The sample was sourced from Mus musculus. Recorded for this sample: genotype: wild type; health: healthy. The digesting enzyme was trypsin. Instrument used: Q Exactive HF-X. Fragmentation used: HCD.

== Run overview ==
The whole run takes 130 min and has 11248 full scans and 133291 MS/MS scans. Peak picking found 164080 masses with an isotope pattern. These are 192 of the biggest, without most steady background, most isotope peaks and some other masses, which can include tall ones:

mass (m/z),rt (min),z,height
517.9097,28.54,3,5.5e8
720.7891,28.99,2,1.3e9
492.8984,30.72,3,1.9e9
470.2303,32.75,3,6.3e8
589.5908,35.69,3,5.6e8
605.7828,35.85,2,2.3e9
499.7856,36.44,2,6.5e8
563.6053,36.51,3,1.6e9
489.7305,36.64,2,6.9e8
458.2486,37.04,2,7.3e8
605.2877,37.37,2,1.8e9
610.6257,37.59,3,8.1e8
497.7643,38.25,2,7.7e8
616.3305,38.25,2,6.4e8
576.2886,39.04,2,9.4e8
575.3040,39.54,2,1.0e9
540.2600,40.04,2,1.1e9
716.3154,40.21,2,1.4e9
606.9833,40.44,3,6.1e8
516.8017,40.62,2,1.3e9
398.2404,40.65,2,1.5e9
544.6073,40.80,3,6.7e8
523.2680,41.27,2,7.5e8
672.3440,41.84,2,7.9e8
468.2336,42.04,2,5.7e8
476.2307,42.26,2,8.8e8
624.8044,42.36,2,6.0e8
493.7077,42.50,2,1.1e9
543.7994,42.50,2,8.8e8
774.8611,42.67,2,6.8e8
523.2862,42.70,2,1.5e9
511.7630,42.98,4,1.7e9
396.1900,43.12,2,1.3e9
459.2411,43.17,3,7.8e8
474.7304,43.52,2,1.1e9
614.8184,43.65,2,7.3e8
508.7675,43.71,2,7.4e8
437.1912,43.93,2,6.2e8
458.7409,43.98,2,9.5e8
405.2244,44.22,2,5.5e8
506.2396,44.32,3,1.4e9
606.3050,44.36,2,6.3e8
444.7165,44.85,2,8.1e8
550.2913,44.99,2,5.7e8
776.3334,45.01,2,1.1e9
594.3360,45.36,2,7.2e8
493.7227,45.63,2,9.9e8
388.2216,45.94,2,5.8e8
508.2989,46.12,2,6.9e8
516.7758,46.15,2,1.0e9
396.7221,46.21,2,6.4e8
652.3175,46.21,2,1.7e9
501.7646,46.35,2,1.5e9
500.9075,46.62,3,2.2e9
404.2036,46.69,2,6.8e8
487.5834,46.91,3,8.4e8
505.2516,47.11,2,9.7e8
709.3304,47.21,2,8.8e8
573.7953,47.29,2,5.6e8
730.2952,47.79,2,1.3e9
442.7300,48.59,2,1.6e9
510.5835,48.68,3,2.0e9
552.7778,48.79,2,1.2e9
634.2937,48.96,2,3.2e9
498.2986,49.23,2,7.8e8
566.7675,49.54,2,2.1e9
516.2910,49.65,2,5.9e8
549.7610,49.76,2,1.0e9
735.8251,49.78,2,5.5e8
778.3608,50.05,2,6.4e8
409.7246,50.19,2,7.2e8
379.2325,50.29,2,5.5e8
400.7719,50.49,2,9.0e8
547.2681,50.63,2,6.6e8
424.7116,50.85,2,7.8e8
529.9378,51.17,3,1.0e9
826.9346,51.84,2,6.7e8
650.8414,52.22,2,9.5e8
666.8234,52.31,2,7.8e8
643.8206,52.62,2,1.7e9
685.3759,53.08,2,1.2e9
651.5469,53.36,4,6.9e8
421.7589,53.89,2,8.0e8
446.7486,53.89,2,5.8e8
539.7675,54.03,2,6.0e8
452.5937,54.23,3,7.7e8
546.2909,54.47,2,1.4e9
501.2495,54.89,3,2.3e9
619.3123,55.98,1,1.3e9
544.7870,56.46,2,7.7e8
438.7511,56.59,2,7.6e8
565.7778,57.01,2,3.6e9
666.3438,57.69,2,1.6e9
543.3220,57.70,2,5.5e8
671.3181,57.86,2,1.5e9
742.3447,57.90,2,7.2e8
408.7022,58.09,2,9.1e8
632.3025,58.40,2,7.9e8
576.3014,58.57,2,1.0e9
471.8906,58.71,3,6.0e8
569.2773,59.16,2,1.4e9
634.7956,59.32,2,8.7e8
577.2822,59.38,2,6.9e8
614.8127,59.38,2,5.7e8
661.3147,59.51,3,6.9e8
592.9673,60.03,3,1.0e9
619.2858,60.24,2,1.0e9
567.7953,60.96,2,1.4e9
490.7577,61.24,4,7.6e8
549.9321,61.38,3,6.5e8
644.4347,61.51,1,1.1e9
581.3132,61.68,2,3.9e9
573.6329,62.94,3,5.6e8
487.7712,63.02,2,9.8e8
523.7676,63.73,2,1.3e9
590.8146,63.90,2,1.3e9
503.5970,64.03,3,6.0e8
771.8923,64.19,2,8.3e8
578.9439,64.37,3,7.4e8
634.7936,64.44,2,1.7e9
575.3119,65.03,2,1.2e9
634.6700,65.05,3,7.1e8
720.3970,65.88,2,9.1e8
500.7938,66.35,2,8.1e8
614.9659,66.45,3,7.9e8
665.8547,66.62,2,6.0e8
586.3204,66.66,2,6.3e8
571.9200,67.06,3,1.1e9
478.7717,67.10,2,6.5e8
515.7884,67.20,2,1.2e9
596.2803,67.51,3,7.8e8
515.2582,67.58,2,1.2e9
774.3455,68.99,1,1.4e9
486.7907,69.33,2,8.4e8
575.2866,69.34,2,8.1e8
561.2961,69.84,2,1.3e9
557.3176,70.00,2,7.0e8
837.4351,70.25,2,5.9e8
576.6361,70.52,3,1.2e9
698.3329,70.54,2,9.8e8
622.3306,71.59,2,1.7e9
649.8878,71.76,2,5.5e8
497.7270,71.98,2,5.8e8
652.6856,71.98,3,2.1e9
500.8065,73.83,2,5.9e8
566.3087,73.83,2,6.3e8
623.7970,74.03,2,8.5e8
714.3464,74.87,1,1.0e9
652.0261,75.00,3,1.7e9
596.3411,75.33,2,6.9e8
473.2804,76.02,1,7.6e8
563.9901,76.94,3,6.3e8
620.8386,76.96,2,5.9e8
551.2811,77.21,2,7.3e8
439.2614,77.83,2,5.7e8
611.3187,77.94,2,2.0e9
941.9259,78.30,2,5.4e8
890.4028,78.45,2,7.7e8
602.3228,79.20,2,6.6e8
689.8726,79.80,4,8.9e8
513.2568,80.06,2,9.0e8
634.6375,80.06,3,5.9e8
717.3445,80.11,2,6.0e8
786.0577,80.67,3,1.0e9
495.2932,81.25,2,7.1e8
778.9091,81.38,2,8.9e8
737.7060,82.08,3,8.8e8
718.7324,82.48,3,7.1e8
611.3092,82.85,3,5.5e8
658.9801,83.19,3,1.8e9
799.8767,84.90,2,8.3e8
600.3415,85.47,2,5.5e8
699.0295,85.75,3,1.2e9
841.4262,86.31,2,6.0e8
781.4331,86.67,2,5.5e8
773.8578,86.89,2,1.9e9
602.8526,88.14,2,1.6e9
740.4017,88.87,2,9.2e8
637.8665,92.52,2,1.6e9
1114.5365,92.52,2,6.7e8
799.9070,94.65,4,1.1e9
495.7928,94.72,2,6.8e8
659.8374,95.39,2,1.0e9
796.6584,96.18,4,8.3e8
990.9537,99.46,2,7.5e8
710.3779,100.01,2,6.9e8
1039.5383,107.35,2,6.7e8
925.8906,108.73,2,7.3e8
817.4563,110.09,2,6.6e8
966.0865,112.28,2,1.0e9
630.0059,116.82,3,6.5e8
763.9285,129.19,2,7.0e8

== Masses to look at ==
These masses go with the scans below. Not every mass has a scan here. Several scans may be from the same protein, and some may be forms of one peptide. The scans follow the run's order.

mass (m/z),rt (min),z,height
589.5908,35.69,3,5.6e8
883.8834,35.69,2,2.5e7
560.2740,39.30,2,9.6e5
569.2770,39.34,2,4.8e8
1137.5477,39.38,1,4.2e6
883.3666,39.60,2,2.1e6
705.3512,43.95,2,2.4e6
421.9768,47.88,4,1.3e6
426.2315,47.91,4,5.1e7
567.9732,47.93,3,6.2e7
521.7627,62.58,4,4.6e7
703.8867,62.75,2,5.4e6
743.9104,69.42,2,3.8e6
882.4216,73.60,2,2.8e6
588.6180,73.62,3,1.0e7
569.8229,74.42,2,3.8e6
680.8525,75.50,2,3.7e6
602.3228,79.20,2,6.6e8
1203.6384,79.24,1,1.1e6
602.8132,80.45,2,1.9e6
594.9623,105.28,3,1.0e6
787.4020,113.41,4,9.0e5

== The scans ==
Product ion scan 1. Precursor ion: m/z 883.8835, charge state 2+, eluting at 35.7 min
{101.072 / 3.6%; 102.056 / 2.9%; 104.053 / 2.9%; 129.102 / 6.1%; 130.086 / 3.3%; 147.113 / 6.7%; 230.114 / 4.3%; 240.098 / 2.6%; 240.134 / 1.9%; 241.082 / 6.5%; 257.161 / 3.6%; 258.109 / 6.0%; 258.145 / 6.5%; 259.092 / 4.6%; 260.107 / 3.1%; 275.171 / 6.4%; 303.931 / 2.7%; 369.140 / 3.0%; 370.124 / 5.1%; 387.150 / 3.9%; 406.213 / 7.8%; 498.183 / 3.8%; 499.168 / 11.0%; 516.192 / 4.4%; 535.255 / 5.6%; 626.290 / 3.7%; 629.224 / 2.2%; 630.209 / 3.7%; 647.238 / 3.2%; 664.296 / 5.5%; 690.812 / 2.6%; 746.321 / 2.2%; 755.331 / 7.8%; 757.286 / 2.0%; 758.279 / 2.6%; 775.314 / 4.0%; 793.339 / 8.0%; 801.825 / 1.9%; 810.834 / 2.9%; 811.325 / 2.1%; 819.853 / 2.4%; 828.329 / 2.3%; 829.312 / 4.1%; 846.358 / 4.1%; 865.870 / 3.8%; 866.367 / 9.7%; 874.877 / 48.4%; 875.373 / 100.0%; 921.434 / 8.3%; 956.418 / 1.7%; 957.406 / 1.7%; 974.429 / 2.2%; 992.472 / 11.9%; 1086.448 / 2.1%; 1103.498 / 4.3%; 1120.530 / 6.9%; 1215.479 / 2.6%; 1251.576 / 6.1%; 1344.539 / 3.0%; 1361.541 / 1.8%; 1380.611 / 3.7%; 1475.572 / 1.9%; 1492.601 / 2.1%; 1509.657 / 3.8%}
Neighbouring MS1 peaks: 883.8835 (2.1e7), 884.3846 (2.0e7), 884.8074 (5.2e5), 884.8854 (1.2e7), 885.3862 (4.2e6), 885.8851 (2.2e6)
Identified fragments: {"101.072": "a1", "102.056": "Imm-E", "104.053": "Imm-M", "129.102": "y1-H2O", "130.086": "y1-NH3", "147.113": "y1", "230.114": "a2", "240.098": "b2-H2O", "241.082": "b2-NH3", "257.161": "y2-H2O", "258.109": "b2", "258.145": "y2-NH3", "259.092": "int. EE", "260.107": "int. MQ", "275.171": "y2", "369.140": "b3-H2O", "370.124": "b3-NH3", "387.150": "b3", "406.213": "y3", "498.183": "b4-H2O", "499.168": "b4-NH3", "516.192": "b4", "535.255": "y4", "626.290": "y10++", "629.224": "b5-H2O", "630.209": "b5-NH3", "647.238": "b5", "664.296": "y5", "690.812": "y11++", "746.321": "y12-H2O++", "755.331": "y12++", "757.286": "b6-H2O", "793.339": "y6", "801.825": "b13-H2O++", "810.834": "b13++", "819.853": "y13++", "828.329": "b7-H2O", "829.312": "b7-NH3", "874.877": "precursor-H2O++", "875.373": "precursor-NH3++", "921.434": "y7", "956.418": "b8-H2O", "957.406": "b8-NH3", "974.429": "b8", "992.472": "y8", "1086.448": "b9-NH3", "1103.498": "y9-NH3", "1120.530": "y9", "1215.479": "b10-NH3", "1251.576": "y10", "1344.539": "b11-NH3", "1361.541": "b11", "1380.611": "y11", "1475.572": "b12-NH3", "1492.601": "b12", "1509.657": "y12"}
Putative peptide: QEEEMQAKEEEMQK, probability 0.99

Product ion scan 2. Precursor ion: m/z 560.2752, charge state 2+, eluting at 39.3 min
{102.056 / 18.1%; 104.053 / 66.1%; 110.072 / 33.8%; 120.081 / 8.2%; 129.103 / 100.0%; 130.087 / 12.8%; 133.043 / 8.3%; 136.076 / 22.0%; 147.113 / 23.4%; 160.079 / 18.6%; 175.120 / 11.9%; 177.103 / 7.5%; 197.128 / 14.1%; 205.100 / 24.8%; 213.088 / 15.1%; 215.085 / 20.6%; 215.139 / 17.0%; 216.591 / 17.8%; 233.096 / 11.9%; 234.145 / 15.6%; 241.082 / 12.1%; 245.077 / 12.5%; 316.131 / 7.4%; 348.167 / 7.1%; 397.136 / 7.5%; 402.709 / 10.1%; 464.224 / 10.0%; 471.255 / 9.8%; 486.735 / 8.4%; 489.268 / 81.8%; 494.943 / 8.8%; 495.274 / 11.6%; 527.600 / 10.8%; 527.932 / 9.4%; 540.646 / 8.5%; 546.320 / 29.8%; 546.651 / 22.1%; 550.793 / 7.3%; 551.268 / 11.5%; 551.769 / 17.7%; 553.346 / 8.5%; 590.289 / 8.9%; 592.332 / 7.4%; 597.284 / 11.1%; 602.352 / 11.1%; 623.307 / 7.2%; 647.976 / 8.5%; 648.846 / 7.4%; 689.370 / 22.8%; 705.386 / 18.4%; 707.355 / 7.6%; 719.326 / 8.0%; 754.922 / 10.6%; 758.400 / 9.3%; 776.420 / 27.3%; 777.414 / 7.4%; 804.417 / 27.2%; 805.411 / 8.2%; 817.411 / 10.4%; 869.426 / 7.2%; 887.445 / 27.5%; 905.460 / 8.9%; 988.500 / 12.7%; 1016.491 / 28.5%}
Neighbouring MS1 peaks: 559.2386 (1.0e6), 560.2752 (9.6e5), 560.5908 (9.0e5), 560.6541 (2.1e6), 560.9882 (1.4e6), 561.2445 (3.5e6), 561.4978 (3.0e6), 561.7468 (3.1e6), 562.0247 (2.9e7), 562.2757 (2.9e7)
Identified fragments: {"104.053": "Imm-M", "129.103": "y1-H2O", "130.087": "y1-NH3", "147.113": "y1", "205.100": "a2", "215.085": "b2-H2O", "233.096": "b2", "234.145": "y2", "316.131": "a3", "471.255": "y5-H2O", "489.268": "y5", "551.268": "precursor-H2O++", "602.352": "y6", "758.400": "y8-H2O", "776.420": "y8", "887.445": "y9", "988.500": "y10"}
Putative peptide: MTE(-18.01)SSLPSASK, probability 0.60; alternatively MT(-18.01)ESSLPSASK, probability 0.15; alternatively MTES(-18.01)SLPSASK, probability 0.05; alternatively MTESS(-18.01)LPSASK, probability 0.05
The site of the modification is ambiguous.

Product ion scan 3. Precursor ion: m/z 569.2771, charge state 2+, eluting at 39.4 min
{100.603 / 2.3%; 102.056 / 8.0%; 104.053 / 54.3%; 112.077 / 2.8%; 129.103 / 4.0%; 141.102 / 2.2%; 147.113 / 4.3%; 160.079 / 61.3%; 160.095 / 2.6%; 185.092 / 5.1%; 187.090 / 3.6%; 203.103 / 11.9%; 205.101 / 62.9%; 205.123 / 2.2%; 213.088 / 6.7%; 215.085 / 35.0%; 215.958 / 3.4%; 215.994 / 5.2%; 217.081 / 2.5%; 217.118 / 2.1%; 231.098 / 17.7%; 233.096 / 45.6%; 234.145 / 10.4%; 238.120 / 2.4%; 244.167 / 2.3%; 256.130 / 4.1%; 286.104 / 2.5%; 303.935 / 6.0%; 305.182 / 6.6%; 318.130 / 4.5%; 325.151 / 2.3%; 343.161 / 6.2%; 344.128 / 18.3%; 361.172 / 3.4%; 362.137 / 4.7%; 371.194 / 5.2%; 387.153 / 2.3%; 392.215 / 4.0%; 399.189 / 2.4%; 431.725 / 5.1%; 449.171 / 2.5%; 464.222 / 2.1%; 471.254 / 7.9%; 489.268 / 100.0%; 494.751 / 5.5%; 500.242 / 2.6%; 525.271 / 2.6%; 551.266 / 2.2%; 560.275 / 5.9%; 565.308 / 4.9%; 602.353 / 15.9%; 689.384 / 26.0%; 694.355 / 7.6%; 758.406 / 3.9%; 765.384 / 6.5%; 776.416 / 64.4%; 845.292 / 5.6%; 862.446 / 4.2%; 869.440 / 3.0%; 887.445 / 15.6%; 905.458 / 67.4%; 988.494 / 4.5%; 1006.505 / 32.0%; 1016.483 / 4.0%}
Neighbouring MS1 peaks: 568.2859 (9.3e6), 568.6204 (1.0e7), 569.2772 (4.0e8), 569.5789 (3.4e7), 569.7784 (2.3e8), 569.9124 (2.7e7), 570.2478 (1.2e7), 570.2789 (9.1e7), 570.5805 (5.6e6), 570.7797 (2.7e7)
Identified fragments: {"102.056": "Imm-E", "104.053": "Imm-M", "129.103": "y1-H2O", "147.113": "y1", "185.092": "int. PS", "203.103": "int. TE-CO", "205.101": "a2", "213.088": "int. TE-H2O", "215.085": "b2-H2O", "217.081": "int. ES", "217.118": "y2-NH3", "231.098": "int. TE", "233.096": "b2", "234.145": "y2", "238.120": "int. PSA-H2O", "256.130": "int. PSA", "305.182": "y3", "318.130": "int. TES", "343.161": "int. PSAS", "344.128": "b3-H2O", "362.137": "b3", "392.215": "y4", "449.171": "b4", "471.254": "y5-H2O", "489.268": "y5", "494.751": "y10-H2O++", "560.275": "precursor-H2O++", "602.353": "y6", "689.384": "y7", "758.406": "y8-H2O", "776.416": "y8", "887.445": "y9-H2O", "905.458": "y9", "988.494": "y10-H2O", "1006.505": "y10"}
Putative peptide: MTESSLPSASK, probability 0.99

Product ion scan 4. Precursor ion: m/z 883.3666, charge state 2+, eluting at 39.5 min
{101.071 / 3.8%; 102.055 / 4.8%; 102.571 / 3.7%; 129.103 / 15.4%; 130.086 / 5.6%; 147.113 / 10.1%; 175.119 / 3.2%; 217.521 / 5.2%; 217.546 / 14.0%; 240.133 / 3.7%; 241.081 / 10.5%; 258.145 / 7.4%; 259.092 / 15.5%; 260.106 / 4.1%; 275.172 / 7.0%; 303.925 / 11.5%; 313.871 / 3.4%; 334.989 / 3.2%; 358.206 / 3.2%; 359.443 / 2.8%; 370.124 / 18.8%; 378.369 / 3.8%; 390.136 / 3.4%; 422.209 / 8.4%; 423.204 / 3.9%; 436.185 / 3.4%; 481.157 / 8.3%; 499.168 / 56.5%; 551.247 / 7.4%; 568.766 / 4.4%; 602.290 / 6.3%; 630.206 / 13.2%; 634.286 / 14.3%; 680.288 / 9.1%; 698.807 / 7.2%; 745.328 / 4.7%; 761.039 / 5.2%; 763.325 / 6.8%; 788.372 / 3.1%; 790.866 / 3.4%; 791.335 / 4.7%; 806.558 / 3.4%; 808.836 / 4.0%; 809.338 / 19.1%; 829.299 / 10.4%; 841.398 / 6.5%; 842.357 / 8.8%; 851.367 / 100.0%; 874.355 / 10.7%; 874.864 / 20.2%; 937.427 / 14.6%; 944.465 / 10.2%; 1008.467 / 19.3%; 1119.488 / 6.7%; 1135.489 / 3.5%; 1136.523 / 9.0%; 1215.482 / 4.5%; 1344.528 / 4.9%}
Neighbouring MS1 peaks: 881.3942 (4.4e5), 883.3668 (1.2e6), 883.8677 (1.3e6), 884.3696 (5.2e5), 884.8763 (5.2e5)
Identified fragments: {"101.071": "Imm-Q", "102.055": "Imm-E", "129.103": "y1-H2O", "130.086": "y1-NH3", "147.113": "y1", "241.081": "b2", "258.145": "y2-NH3", "259.092": "int. EE", "260.106": "int. MQ", "275.172": "y2", "358.206": "y3-CH4SO", "370.124": "b3", "422.209": "y3", "481.157": "b4-H2O", "499.168": "b4", "551.247": "y4", "568.766": "y9++", "602.290": "y10-CH4SO++", "630.206": "b5", "634.286": "y10++", "680.288": "y5", "698.807": "y11++", "763.325": "y12++", "809.338": "y6", "829.299": "b7", "851.367": "precursor-CH4SO++", "874.355": "precursor-H2O++", "874.864": "precursor-H2O++ isotope", "937.427": "y7", "944.465": "y8-CH4SO", "1008.467": "y8", "1119.488": "y9-NH3", "1136.523": "y9", "1215.482": "b10", "1344.528": "b11"}
Putative peptide: (-17.03)-QEEEMQAKEEEM(+15.99)QK, probability 0.99

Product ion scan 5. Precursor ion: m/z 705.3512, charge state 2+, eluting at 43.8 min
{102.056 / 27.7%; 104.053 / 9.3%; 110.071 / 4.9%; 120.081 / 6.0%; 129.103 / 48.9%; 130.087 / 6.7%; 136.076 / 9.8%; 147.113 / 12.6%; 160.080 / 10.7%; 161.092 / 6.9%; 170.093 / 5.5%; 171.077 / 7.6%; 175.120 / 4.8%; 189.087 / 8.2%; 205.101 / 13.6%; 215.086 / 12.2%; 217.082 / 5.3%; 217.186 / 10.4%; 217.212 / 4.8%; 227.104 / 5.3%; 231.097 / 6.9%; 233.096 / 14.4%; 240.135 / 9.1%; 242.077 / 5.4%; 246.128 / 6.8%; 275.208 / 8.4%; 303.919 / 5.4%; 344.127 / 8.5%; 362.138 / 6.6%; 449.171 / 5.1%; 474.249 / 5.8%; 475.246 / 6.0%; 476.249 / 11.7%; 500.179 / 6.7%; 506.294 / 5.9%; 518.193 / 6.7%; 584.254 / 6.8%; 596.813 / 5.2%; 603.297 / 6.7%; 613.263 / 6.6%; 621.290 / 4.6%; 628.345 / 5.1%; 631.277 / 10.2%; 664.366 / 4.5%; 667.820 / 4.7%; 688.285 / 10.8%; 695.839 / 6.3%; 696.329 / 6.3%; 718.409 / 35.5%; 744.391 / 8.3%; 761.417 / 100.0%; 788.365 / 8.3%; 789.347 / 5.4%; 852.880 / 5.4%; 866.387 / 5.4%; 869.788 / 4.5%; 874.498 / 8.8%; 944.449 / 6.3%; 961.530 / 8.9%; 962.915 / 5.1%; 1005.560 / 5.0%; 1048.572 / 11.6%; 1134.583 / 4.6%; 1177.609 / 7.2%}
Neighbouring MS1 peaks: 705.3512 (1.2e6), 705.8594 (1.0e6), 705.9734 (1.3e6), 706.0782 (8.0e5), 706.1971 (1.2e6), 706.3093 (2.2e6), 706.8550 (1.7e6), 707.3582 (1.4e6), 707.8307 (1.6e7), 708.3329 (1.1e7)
Against scan 3, the neutral mass is about 272.15 Da heavier. Recurring here: scan 3's b2, b3, b4 and y1. Moved by the same mass: scan 3's y2 to 506.294 (y4 here), y4 to 664.366 (y6 here), y5 to 761.417 (y7 here), y6 to 874.498 (y8 here), y7 to 961.530 (y9 here).
Identified fragments: {"102.056": "Imm-E", "104.053": "Imm-M", "129.103": "y1-H2O", "130.087": "y1-NH3", "147.113": "y1", "189.087": "int. ES-CO", "205.101": "a2", "215.086": "b2-H2O", "217.082": "int. ES", "231.097": "int. TE", "233.096": "b2", "344.127": "b3-H2O", "362.138": "b3", "449.171": "b4", "506.294": "y4", "518.193": "b5-H2O", "631.277": "b6-H2O", "664.366": "y6", "744.391": "y7-NH3", "761.417": "y7", "874.498": "y8", "961.530": "y9", "1048.572": "y10", "1177.609": "y11"}
Putative peptide: MTESSLPSASK(+43.01)TK, probability 0.90

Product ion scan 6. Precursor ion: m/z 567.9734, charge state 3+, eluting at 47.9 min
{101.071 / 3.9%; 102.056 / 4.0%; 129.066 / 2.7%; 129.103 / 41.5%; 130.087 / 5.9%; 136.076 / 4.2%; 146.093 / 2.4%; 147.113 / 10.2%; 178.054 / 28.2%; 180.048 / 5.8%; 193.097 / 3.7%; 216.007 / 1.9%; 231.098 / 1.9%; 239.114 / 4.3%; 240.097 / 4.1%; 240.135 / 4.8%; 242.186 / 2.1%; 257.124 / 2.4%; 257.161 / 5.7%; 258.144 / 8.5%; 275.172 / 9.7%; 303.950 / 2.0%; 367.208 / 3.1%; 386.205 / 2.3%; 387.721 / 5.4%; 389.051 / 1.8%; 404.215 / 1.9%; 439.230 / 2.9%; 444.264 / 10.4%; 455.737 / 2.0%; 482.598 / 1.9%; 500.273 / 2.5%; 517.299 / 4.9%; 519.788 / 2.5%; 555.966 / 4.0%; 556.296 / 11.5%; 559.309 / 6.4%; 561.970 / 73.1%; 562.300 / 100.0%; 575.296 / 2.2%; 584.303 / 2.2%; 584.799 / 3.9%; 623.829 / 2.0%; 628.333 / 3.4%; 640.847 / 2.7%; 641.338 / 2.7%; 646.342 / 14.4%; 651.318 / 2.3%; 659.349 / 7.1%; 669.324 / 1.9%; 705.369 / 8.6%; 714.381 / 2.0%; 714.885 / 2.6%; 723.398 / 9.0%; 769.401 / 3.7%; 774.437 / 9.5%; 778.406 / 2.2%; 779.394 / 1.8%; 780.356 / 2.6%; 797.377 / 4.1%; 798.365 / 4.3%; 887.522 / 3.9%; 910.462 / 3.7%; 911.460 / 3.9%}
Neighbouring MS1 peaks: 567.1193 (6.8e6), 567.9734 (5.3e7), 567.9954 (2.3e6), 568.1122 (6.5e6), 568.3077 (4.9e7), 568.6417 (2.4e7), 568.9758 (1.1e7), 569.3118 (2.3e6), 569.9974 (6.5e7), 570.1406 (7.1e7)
Identified fragments: {"101.071": "a1", "102.056": "Imm-E", "129.103": "y1-H2O", "130.087": "y1-NH3", "147.113": "y1", "231.098": "int. ET", "239.114": "b2-H2O", "240.097": "b2-NH3", "242.186": "int. LK", "257.124": "b2", "257.161": "y2-H2O", "258.144": "y2-NH3", "275.172": "y2", "367.208": "b3-H2O", "386.205": "y3-H2O", "387.721": "y6++", "404.215": "y3", "439.230": "b4-NH3", "444.264": "y7++", "455.737": "b8-H2O++", "482.598": "y12+++", "500.273": "y4-NH3", "517.299": "y4", "519.788": "b9-H2O++", "559.309": "y9++", "561.970": "precursor-H2O+++", "562.300": "precursor-NH3+++", "584.303": "b10-H2O++", "584.799": "b10-NH3++", "623.829": "y10++", "628.333": "y5-H2O", "640.847": "b11-H2O++", "641.338": "b11-NH3++", "646.342": "y5", "659.349": "y11++", "669.324": "b6-NH3", "705.369": "b12-H2O++", "714.381": "b12++", "714.885": "y12-NH3++", "723.398": "y12++", "769.401": "b13-H2O++", "774.437": "y6", "778.406": "b13++", "797.377": "b7-H2O", "798.365": "b7-NH3", "887.522": "y7", "910.462": "b8-H2O", "911.460": "b8-H2O isotope"}
Putative peptide: QQKAETELKELEQK, probability 0.99

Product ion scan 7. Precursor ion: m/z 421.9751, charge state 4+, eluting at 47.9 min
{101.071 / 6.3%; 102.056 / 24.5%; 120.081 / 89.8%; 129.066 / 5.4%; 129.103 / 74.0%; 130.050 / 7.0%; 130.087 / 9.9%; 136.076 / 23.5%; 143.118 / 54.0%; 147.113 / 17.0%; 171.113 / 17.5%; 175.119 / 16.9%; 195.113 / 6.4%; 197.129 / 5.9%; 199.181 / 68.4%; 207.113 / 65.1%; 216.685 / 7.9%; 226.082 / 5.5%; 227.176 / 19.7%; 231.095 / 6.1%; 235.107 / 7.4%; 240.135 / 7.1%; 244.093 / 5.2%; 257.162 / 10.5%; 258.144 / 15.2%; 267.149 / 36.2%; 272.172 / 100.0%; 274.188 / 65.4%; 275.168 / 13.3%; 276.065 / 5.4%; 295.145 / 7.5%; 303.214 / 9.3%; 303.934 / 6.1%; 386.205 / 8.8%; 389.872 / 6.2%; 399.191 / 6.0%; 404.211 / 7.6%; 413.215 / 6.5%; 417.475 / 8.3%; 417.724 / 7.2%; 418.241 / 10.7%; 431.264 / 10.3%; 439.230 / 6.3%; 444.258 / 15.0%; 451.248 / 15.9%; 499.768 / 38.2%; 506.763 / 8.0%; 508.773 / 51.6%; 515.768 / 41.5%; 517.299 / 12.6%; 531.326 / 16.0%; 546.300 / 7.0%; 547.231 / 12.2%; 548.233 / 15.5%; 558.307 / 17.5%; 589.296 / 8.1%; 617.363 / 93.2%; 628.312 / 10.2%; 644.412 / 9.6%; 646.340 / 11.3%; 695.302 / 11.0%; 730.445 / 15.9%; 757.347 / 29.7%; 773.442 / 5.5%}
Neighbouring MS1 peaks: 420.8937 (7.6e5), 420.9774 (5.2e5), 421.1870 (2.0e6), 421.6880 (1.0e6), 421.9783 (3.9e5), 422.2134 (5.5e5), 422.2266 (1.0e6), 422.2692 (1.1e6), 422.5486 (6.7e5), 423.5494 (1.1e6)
Against scan 6, this peptide measures about 17.03 Da lighter. Shared peaks include scan 6's y1, y2, y3, y4, y5 and y7++.
Identified fragments: {"101.071": "Imm-Q", "102.056": "Imm-E", "129.103": "y1-H2O", "130.087": "y1-NH3", "147.113": "y1", "257.162": "y2-H2O", "258.144": "y2-NH3", "275.168": "y2", "386.205": "y3-H2O", "404.211": "y3", "417.475": "precursor-H2O++++", "417.724": "precursor-NH3++++", "439.230": "b4", "444.258": "y7++", "517.299": "y4", "646.340": "y5"}
Putative peptide: (-17.03)-QQKAETELKELEQK, probability 0.90

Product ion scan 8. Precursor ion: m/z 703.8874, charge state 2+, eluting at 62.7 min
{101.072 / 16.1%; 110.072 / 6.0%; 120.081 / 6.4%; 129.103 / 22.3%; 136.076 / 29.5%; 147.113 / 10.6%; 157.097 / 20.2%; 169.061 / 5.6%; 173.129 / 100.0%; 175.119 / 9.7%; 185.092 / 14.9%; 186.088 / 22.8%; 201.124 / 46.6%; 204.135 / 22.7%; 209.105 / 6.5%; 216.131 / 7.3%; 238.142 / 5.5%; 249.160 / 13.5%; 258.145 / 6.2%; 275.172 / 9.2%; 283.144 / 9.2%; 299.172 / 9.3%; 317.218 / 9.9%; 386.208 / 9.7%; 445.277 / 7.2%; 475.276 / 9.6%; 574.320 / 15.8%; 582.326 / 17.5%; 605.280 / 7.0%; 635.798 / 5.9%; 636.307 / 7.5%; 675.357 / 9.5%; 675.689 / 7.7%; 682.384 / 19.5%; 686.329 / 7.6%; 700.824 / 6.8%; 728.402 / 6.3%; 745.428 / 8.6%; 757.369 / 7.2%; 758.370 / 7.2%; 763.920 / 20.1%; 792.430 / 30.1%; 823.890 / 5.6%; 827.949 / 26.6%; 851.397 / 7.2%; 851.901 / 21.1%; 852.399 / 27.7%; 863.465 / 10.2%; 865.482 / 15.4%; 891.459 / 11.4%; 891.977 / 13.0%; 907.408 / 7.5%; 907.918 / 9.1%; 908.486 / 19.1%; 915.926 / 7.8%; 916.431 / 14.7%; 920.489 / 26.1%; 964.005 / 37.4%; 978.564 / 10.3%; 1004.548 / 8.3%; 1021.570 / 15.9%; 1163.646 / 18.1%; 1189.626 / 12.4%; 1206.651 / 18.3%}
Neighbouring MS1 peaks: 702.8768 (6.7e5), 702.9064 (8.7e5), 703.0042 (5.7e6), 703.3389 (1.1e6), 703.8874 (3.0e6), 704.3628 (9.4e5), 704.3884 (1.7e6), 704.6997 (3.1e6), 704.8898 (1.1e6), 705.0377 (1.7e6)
Identified fragments: {"101.072": "Imm-Q", "129.103": "y1-H2O", "136.076": "Imm-Y", "147.113": "y1", "173.129": "a2", "201.124": "b2", "204.135": "y2", "258.145": "b3", "299.172": "int. GQL", "317.218": "y3", "386.208": "b4", "445.277": "y4", "574.320": "y5", "745.428": "y6", "891.459": "y7-NH3", "908.486": "y7", "1004.548": "y8-NH3", "1021.570": "y8", "1189.626": "y10-NH3", "1206.651": "y10"}
Putative peptide: TVGQLYK(+43.01)EQLGK, probability 0.90

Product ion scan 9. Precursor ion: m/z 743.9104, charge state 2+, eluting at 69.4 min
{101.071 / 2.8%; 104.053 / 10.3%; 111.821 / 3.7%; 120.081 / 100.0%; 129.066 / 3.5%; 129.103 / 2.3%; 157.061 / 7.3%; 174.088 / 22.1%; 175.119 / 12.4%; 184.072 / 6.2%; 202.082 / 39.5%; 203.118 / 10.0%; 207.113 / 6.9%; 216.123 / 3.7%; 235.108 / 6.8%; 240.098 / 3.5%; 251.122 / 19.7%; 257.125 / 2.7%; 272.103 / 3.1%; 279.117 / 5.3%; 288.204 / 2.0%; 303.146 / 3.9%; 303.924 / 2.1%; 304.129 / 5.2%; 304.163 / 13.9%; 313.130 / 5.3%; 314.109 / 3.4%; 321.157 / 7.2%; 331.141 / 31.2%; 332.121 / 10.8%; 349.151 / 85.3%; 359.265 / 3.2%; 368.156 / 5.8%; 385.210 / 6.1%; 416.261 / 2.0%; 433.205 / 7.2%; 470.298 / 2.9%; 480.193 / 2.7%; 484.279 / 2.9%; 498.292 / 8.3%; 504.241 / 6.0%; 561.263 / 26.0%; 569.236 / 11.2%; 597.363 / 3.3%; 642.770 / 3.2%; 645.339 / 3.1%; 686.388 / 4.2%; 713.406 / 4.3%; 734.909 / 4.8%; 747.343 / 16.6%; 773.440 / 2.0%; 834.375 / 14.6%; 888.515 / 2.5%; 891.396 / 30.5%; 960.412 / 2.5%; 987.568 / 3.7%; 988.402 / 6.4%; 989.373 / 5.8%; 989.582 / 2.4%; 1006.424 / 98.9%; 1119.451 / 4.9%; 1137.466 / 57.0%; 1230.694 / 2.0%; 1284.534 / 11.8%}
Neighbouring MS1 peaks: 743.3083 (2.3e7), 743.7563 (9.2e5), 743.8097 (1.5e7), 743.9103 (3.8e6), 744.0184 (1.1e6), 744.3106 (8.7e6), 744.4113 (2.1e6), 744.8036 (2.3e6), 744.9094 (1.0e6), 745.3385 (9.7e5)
Identified fragments: no ion series assigned
Putative peptide: no reliable match

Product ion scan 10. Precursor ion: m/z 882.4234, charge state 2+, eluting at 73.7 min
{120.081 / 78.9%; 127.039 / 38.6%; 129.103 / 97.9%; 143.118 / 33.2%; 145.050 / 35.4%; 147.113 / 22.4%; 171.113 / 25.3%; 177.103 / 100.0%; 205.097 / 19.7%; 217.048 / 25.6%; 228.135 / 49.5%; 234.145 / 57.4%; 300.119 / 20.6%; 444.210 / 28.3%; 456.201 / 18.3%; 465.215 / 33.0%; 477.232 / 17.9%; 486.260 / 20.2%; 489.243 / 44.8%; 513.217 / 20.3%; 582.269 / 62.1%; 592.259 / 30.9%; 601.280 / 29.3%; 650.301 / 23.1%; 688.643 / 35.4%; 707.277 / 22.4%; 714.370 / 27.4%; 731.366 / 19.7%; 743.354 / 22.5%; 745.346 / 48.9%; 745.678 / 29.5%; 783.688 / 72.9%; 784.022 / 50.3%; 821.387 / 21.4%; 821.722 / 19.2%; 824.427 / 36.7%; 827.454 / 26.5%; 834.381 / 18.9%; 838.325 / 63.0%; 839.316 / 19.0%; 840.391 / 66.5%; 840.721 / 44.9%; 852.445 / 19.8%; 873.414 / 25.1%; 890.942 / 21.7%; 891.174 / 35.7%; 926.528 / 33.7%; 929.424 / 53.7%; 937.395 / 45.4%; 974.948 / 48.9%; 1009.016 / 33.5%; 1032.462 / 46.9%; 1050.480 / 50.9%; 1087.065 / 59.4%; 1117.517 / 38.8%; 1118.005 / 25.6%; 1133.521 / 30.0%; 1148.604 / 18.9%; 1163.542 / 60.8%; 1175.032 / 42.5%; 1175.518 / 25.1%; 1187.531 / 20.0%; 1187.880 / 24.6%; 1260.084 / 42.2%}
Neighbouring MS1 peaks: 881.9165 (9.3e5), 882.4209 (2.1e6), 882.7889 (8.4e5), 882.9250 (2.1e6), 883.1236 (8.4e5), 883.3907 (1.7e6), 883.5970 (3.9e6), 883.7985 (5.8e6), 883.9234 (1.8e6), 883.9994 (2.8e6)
Identified fragments: {"129.103": "y1-H2O", "147.113": "y1", "234.145": "y2", "477.232": "y4", "486.260": "b4", "592.259": "y5", "601.280": "b5", "707.277": "y6", "714.370": "b6", "827.454": "b7", "838.325": "y7", "873.414": "precursor-H2O++", "926.528": "b8", "937.395": "y8", "1032.462": "y9-H2O", "1050.480": "y9"}
Putative peptide: KLEDDILVMDDQN(+0.98)SK, probability 0.85; alternatively KLEDDILVMDDQ(+0.98)NSK, probability 0.15
The site of the modification is ambiguous.

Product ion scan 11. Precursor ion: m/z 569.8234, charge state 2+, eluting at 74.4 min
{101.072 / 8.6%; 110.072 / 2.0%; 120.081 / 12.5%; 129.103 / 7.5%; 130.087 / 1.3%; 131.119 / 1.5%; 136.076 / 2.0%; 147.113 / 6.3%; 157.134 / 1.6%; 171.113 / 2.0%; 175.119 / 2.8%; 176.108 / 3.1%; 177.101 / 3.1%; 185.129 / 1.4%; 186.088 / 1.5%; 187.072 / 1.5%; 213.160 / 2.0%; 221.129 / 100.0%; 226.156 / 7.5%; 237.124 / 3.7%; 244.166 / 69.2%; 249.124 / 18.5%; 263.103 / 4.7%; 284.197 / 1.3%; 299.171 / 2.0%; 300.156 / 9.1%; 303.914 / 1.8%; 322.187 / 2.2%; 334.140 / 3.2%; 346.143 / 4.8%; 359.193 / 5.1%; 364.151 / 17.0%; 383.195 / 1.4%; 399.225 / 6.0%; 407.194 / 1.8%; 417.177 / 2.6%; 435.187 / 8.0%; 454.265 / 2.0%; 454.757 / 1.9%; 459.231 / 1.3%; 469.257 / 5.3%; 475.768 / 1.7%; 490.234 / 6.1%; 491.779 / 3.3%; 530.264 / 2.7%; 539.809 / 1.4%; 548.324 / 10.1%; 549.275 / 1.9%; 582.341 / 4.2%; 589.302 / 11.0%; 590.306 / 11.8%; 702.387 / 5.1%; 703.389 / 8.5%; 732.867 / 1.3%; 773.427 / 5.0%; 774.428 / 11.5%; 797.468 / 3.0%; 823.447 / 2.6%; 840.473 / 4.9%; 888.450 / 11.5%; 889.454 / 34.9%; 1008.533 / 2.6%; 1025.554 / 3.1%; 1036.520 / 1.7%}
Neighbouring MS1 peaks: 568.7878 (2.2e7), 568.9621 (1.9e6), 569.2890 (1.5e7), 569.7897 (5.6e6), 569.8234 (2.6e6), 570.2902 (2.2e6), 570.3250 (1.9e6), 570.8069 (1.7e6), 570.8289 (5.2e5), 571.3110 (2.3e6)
Identified fragments: {"101.072": "Imm-Q", "120.081": "Imm-F", "171.113": "b2", "175.119": "y1", "299.171": "b3", "322.187": "y2", "469.257": "y3", "475.768": "y7-H2O++", "582.341": "y4", "823.447": "y6-NH3", "840.473": "y6", "1008.533": "y8-NH3", "1025.554": "y8"}
Putative peptide: IGQSK(+43.01)IFFR, probability 0.40

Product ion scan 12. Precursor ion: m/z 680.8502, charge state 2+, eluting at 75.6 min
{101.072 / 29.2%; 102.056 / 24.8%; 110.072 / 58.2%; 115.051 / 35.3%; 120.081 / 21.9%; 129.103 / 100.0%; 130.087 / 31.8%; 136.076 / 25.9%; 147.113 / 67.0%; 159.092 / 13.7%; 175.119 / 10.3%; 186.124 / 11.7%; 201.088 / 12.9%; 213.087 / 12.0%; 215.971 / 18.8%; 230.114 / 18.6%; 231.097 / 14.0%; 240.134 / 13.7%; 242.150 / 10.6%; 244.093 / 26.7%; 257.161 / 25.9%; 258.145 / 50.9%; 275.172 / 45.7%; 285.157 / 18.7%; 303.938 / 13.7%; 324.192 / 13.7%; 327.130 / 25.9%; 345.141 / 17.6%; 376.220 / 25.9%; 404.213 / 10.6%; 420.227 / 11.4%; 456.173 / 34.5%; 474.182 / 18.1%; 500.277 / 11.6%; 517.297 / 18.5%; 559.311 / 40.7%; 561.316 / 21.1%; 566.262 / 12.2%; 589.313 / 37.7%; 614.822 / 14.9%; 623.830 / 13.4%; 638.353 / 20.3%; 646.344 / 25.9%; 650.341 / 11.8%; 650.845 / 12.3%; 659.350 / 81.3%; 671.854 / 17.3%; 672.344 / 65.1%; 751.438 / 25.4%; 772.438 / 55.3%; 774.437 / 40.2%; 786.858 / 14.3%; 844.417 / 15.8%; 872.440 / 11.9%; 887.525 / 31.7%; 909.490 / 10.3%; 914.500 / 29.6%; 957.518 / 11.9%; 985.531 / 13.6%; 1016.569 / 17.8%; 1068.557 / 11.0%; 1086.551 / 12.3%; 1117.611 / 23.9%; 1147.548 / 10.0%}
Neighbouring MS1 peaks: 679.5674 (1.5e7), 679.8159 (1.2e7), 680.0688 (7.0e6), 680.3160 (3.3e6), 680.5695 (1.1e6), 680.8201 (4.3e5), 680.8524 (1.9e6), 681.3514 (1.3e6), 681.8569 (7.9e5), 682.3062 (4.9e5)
Compared with scan 6, this peptide measures about 341.21 Da lighter. Recurring here: that scan's y2, y3, y4, y5, y6, y7, y9++ and y10++.
Identified fragments: {"101.072": "Imm-Q", "102.056": "Imm-E", "115.051": "b1", "129.103": "y1-H2O", "130.087": "y1-NH3", "147.113": "y1", "213.087": "int. ET-H2O", "231.097": "int. ET", "244.093": "b2", "257.161": "y2-H2O", "258.145": "y2-NH3", "275.172": "y2", "327.130": "b3-H2O", "345.141": "b3", "404.213": "y3", "456.173": "b4-H2O", "474.182": "b4", "500.277": "y4-NH3", "517.297": "y4", "559.311": "y9++", "614.822": "y10-H2O++", "623.830": "y10++", "646.344": "y5", "671.854": "precursor-H2O++", "672.344": "precursor-NH3++", "774.437": "y6", "844.417": "b7", "887.525": "y7", "1016.569": "y8", "1086.551": "b9", "1117.611": "y9"}
Putative peptide: (+43.01)-AETELKELEQK, probability 0.90

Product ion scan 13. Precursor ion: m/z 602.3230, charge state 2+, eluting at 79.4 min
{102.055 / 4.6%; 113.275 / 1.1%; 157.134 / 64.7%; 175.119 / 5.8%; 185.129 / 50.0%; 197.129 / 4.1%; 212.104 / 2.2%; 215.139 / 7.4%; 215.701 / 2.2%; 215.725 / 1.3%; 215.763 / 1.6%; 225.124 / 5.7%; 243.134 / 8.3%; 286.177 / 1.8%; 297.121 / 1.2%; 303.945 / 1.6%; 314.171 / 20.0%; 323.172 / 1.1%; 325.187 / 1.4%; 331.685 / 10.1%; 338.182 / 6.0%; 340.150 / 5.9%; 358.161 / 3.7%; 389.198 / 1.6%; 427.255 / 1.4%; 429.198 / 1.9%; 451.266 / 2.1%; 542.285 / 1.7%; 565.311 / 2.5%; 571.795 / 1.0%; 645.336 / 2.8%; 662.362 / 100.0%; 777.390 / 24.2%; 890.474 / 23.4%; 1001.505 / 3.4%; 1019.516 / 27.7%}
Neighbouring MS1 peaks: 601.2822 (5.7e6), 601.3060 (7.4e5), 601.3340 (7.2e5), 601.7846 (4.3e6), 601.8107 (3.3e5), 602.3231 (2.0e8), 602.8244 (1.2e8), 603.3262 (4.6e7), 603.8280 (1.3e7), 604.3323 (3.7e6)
Identified fragments: {"102.055": "Imm-E", "157.134": "a2", "175.119": "y1", "185.129": "b2", "212.104": "int. PN", "215.139": "int. LE-CO", "225.124": "int. LE-H2O", "243.134": "int. LE", "286.177": "a3", "314.171": "b3", "323.172": "y5-NH3++", "325.187": "int. PNL", "331.685": "y5++", "338.182": "y2", "340.150": "int. ELD-H2O", "358.161": "int. ELD", "389.198": "y6++", "427.255": "b4", "451.266": "y3", "542.285": "b5", "565.311": "y4", "645.336": "y5-NH3", "662.362": "y5", "777.390": "y6", "890.474": "y7", "1001.505": "y8-H2O", "1019.516": "y8"}
Putative peptide: ALELDPNLYR, probability 0.99

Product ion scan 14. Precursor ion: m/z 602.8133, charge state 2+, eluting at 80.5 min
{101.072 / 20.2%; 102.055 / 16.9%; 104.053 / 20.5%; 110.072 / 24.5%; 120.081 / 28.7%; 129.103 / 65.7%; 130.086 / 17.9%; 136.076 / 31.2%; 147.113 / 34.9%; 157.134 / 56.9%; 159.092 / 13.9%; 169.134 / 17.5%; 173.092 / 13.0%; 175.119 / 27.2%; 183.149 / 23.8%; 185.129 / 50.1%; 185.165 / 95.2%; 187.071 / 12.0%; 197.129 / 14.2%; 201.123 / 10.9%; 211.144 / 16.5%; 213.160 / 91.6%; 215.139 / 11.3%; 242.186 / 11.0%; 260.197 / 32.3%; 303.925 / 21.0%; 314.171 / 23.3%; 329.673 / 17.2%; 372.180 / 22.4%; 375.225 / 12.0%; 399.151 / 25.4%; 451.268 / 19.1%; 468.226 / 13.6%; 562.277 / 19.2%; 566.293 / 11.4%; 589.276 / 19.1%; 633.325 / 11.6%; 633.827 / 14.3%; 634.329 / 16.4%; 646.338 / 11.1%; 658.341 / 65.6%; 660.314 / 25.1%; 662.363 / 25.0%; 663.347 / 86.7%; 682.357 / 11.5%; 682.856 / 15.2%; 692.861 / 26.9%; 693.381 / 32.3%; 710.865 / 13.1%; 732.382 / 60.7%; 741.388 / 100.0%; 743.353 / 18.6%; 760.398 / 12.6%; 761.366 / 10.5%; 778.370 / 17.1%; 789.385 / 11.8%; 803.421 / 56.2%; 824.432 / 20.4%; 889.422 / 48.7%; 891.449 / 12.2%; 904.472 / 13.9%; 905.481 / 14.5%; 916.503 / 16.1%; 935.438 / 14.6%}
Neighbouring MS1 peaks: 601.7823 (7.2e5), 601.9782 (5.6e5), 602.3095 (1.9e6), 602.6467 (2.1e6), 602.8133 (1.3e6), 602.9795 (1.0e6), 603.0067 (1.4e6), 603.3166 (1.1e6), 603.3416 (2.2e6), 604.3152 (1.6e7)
Against scan 13, the neutral mass is about 0.98 Da heavier. The peaks in common include that scan's b2, b3, y1 and y3. Moved by the same mass: scan 13's y4 to 566.293, y5 to 663.347, y6 to 778.370.
Identified fragments: {"102.055": "Imm-E", "136.076": "Imm-Y", "157.134": "a2", "175.119": "y1", "185.129": "b2", "314.171": "b3", "451.268": "y3", "566.293": "y4", "663.347": "y5", "778.370": "y6"}
Putative peptide: ALELDPN(+0.98)LYR, probability 0.99

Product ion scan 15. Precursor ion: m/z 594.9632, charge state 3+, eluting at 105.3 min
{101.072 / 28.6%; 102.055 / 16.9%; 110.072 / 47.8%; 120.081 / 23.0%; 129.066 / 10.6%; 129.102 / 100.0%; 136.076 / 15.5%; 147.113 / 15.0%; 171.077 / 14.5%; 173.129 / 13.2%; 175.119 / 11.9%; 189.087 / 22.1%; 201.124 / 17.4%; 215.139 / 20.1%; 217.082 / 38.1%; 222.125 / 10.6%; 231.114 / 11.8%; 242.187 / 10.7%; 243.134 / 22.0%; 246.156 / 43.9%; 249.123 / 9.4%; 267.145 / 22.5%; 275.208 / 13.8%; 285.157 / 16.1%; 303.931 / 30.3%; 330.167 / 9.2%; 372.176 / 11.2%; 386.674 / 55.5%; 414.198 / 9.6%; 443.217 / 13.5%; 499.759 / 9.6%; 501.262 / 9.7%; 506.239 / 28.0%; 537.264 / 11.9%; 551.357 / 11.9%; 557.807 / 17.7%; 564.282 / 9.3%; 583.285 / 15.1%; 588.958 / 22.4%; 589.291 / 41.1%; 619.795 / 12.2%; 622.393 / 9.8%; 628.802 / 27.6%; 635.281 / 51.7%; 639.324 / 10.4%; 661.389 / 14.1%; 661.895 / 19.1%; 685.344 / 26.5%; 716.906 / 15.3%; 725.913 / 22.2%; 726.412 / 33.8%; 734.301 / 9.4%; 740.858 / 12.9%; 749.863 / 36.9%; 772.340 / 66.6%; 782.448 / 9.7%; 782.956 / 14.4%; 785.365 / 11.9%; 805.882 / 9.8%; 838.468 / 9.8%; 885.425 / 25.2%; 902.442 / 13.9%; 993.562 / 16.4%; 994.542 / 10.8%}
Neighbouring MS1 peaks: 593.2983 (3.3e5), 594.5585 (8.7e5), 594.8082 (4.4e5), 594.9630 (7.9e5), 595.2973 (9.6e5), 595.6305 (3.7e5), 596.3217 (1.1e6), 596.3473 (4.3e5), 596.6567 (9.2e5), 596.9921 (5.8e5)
Identified fragments: {"101.072": "Imm-Q", "102.055": "Imm-E", "110.072": "Imm-H", "129.102": "a1", "175.119": "y1", "215.139": "int. EL-CO", "243.134": "int. EL", "246.156": "y2", "267.145": "b2-H2O", "285.157": "b2", "372.176": "int. ELE", "386.674": "y6++", "414.198": "b3", "443.217": "y7++", "499.759": "y8++", "506.239": "y4", "564.282": "y9++", "588.958": "precursor-H2O+++", "589.291": "precursor-NH3+++", "619.795": "y10-H2O++", "628.802": "y10++", "635.281": "y5", "639.324": "b10++", "685.344": "y11++", "740.858": "y12-H2O++", "749.863": "y12++", "772.340": "y6", "785.365": "b6", "885.425": "y7"}
Putative peptide: K(+27.99)QELEEILHEMEAR, probability 0.15; alternatively (+27.99)-KQELEEILHEMEAR, probability 0.15
The site of the modification is ambiguous.

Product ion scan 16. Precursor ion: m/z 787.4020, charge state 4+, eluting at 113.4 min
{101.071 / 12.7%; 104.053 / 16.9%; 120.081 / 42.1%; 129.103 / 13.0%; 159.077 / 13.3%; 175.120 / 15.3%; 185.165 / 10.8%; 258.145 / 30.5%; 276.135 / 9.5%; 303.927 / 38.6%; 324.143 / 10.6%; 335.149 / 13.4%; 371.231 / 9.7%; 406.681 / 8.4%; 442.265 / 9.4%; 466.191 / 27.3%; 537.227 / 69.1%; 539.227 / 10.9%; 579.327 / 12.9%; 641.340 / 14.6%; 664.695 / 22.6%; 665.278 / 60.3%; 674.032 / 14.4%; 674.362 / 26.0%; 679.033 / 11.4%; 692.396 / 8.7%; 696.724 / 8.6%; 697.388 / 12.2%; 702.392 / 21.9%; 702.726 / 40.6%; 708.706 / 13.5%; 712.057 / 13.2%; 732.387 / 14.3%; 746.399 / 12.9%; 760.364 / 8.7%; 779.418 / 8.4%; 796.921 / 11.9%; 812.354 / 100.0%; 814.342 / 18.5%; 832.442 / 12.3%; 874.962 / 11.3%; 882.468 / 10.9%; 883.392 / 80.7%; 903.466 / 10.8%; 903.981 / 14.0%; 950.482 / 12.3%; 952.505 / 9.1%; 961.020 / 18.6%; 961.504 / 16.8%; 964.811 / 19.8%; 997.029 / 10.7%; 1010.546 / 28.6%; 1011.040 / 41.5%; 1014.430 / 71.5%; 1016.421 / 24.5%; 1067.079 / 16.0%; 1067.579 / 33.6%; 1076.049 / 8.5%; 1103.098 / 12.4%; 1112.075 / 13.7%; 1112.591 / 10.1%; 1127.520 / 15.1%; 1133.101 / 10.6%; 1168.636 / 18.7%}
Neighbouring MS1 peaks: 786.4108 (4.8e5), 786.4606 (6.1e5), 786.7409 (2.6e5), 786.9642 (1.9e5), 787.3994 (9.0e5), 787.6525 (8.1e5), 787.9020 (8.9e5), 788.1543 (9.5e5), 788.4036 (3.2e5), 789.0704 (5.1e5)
Identified fragments: {"101.071": "Imm-Q", "104.053": "Imm-M", "120.081": "Imm-F", "159.077": "b2", "175.120": "y1", "258.145": "b3", "276.135": "int. FQ", "335.149": "y2", "371.231": "b4", "406.681": "y6++", "442.265": "b5", "466.191": "y3", "537.227": "y4", "579.327": "b6", "665.278": "y5", "674.032": "b18+++", "674.362": "b18+++ isotope", "692.396": "b7", "732.387": "b13++", "812.354": "y6", "883.392": "y7", "950.482": "b9", "952.505": "b17-NH3++", "961.020": "b17++", "1010.546": "b18++", "1011.040": "b18++ isotope", "1014.430": "y8", "1067.079": "b19++", "1067.579": "b19++ isotope", "1127.520": "y9"}
Putative peptide: TGVLAHLEEERDLKITDVIMAFQAMC(+57.02)R, probability 0.99

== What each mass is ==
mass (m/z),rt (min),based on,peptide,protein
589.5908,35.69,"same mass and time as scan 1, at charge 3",QEEEMQAKEEEMQK,Myh11
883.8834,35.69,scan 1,QEEEMQAKEEEMQK,Myh11
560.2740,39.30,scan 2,MTE(-18.01)SSLPSASK (site uncertain),Myh11
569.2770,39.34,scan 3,MTESSLPSASK,Myh11
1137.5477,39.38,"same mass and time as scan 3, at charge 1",MTESSLPSASK,Myh11
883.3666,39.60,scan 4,(-17.03)-QEEEMQAKEEEM(+15.99)QK,Myh11
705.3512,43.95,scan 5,MTESSLPSASK(+43.01)TK,Myh11
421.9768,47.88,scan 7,(-17.03)-QQKAETELKELEQK,Myh11
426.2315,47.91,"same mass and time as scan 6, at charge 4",QQKAETELKELEQK,Myh11
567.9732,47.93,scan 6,QQKAETELKELEQK,Myh11
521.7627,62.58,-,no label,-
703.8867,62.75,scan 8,TVGQLYK(+43.01)EQLGK,Myh11
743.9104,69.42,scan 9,no label,-
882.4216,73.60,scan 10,KLEDDILVMDDQN(+0.98)SK (site uncertain),Myh11
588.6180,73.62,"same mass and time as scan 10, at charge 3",KLEDDILVMDDQN(+0.98)SK (site uncertain),Myh11
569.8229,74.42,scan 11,IGQSK(+43.01)IFFR (only a guess),"Myh11 (or a close relative), if the peptide is right"
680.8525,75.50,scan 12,(+43.01)-AETELKELEQK,Myh11
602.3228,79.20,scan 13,ALELDPNLYR,Myh11 (or a close relative)
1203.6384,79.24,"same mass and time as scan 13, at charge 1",ALELDPNLYR,Myh11 (or a close relative)
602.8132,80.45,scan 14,ALELDPN(+0.98)LYR,Myh11 (or a close relative)
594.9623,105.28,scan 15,K(+27.99)QELEEILHEMEAR (only a guess),"Myh11, if the peptide is right"
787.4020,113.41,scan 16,TGVLAHLEEERDLKITDVIMAFQAMC(+57.02)R,Myh11

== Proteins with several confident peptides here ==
- Scans 1, 2, 3, 4, 5, 6, 7, 8, 10, 12, 13, 14 and 16: 9 peptides of Myosin-11 (Myh11, O08638). These scans cover residues 634-646, 652-663, 753-762, 772-798, 850-863, 868-881 and 982-996 of its 1972 residues. 1 of the peptides could also come from a close relative. Scans 11 and 15 may belong here too.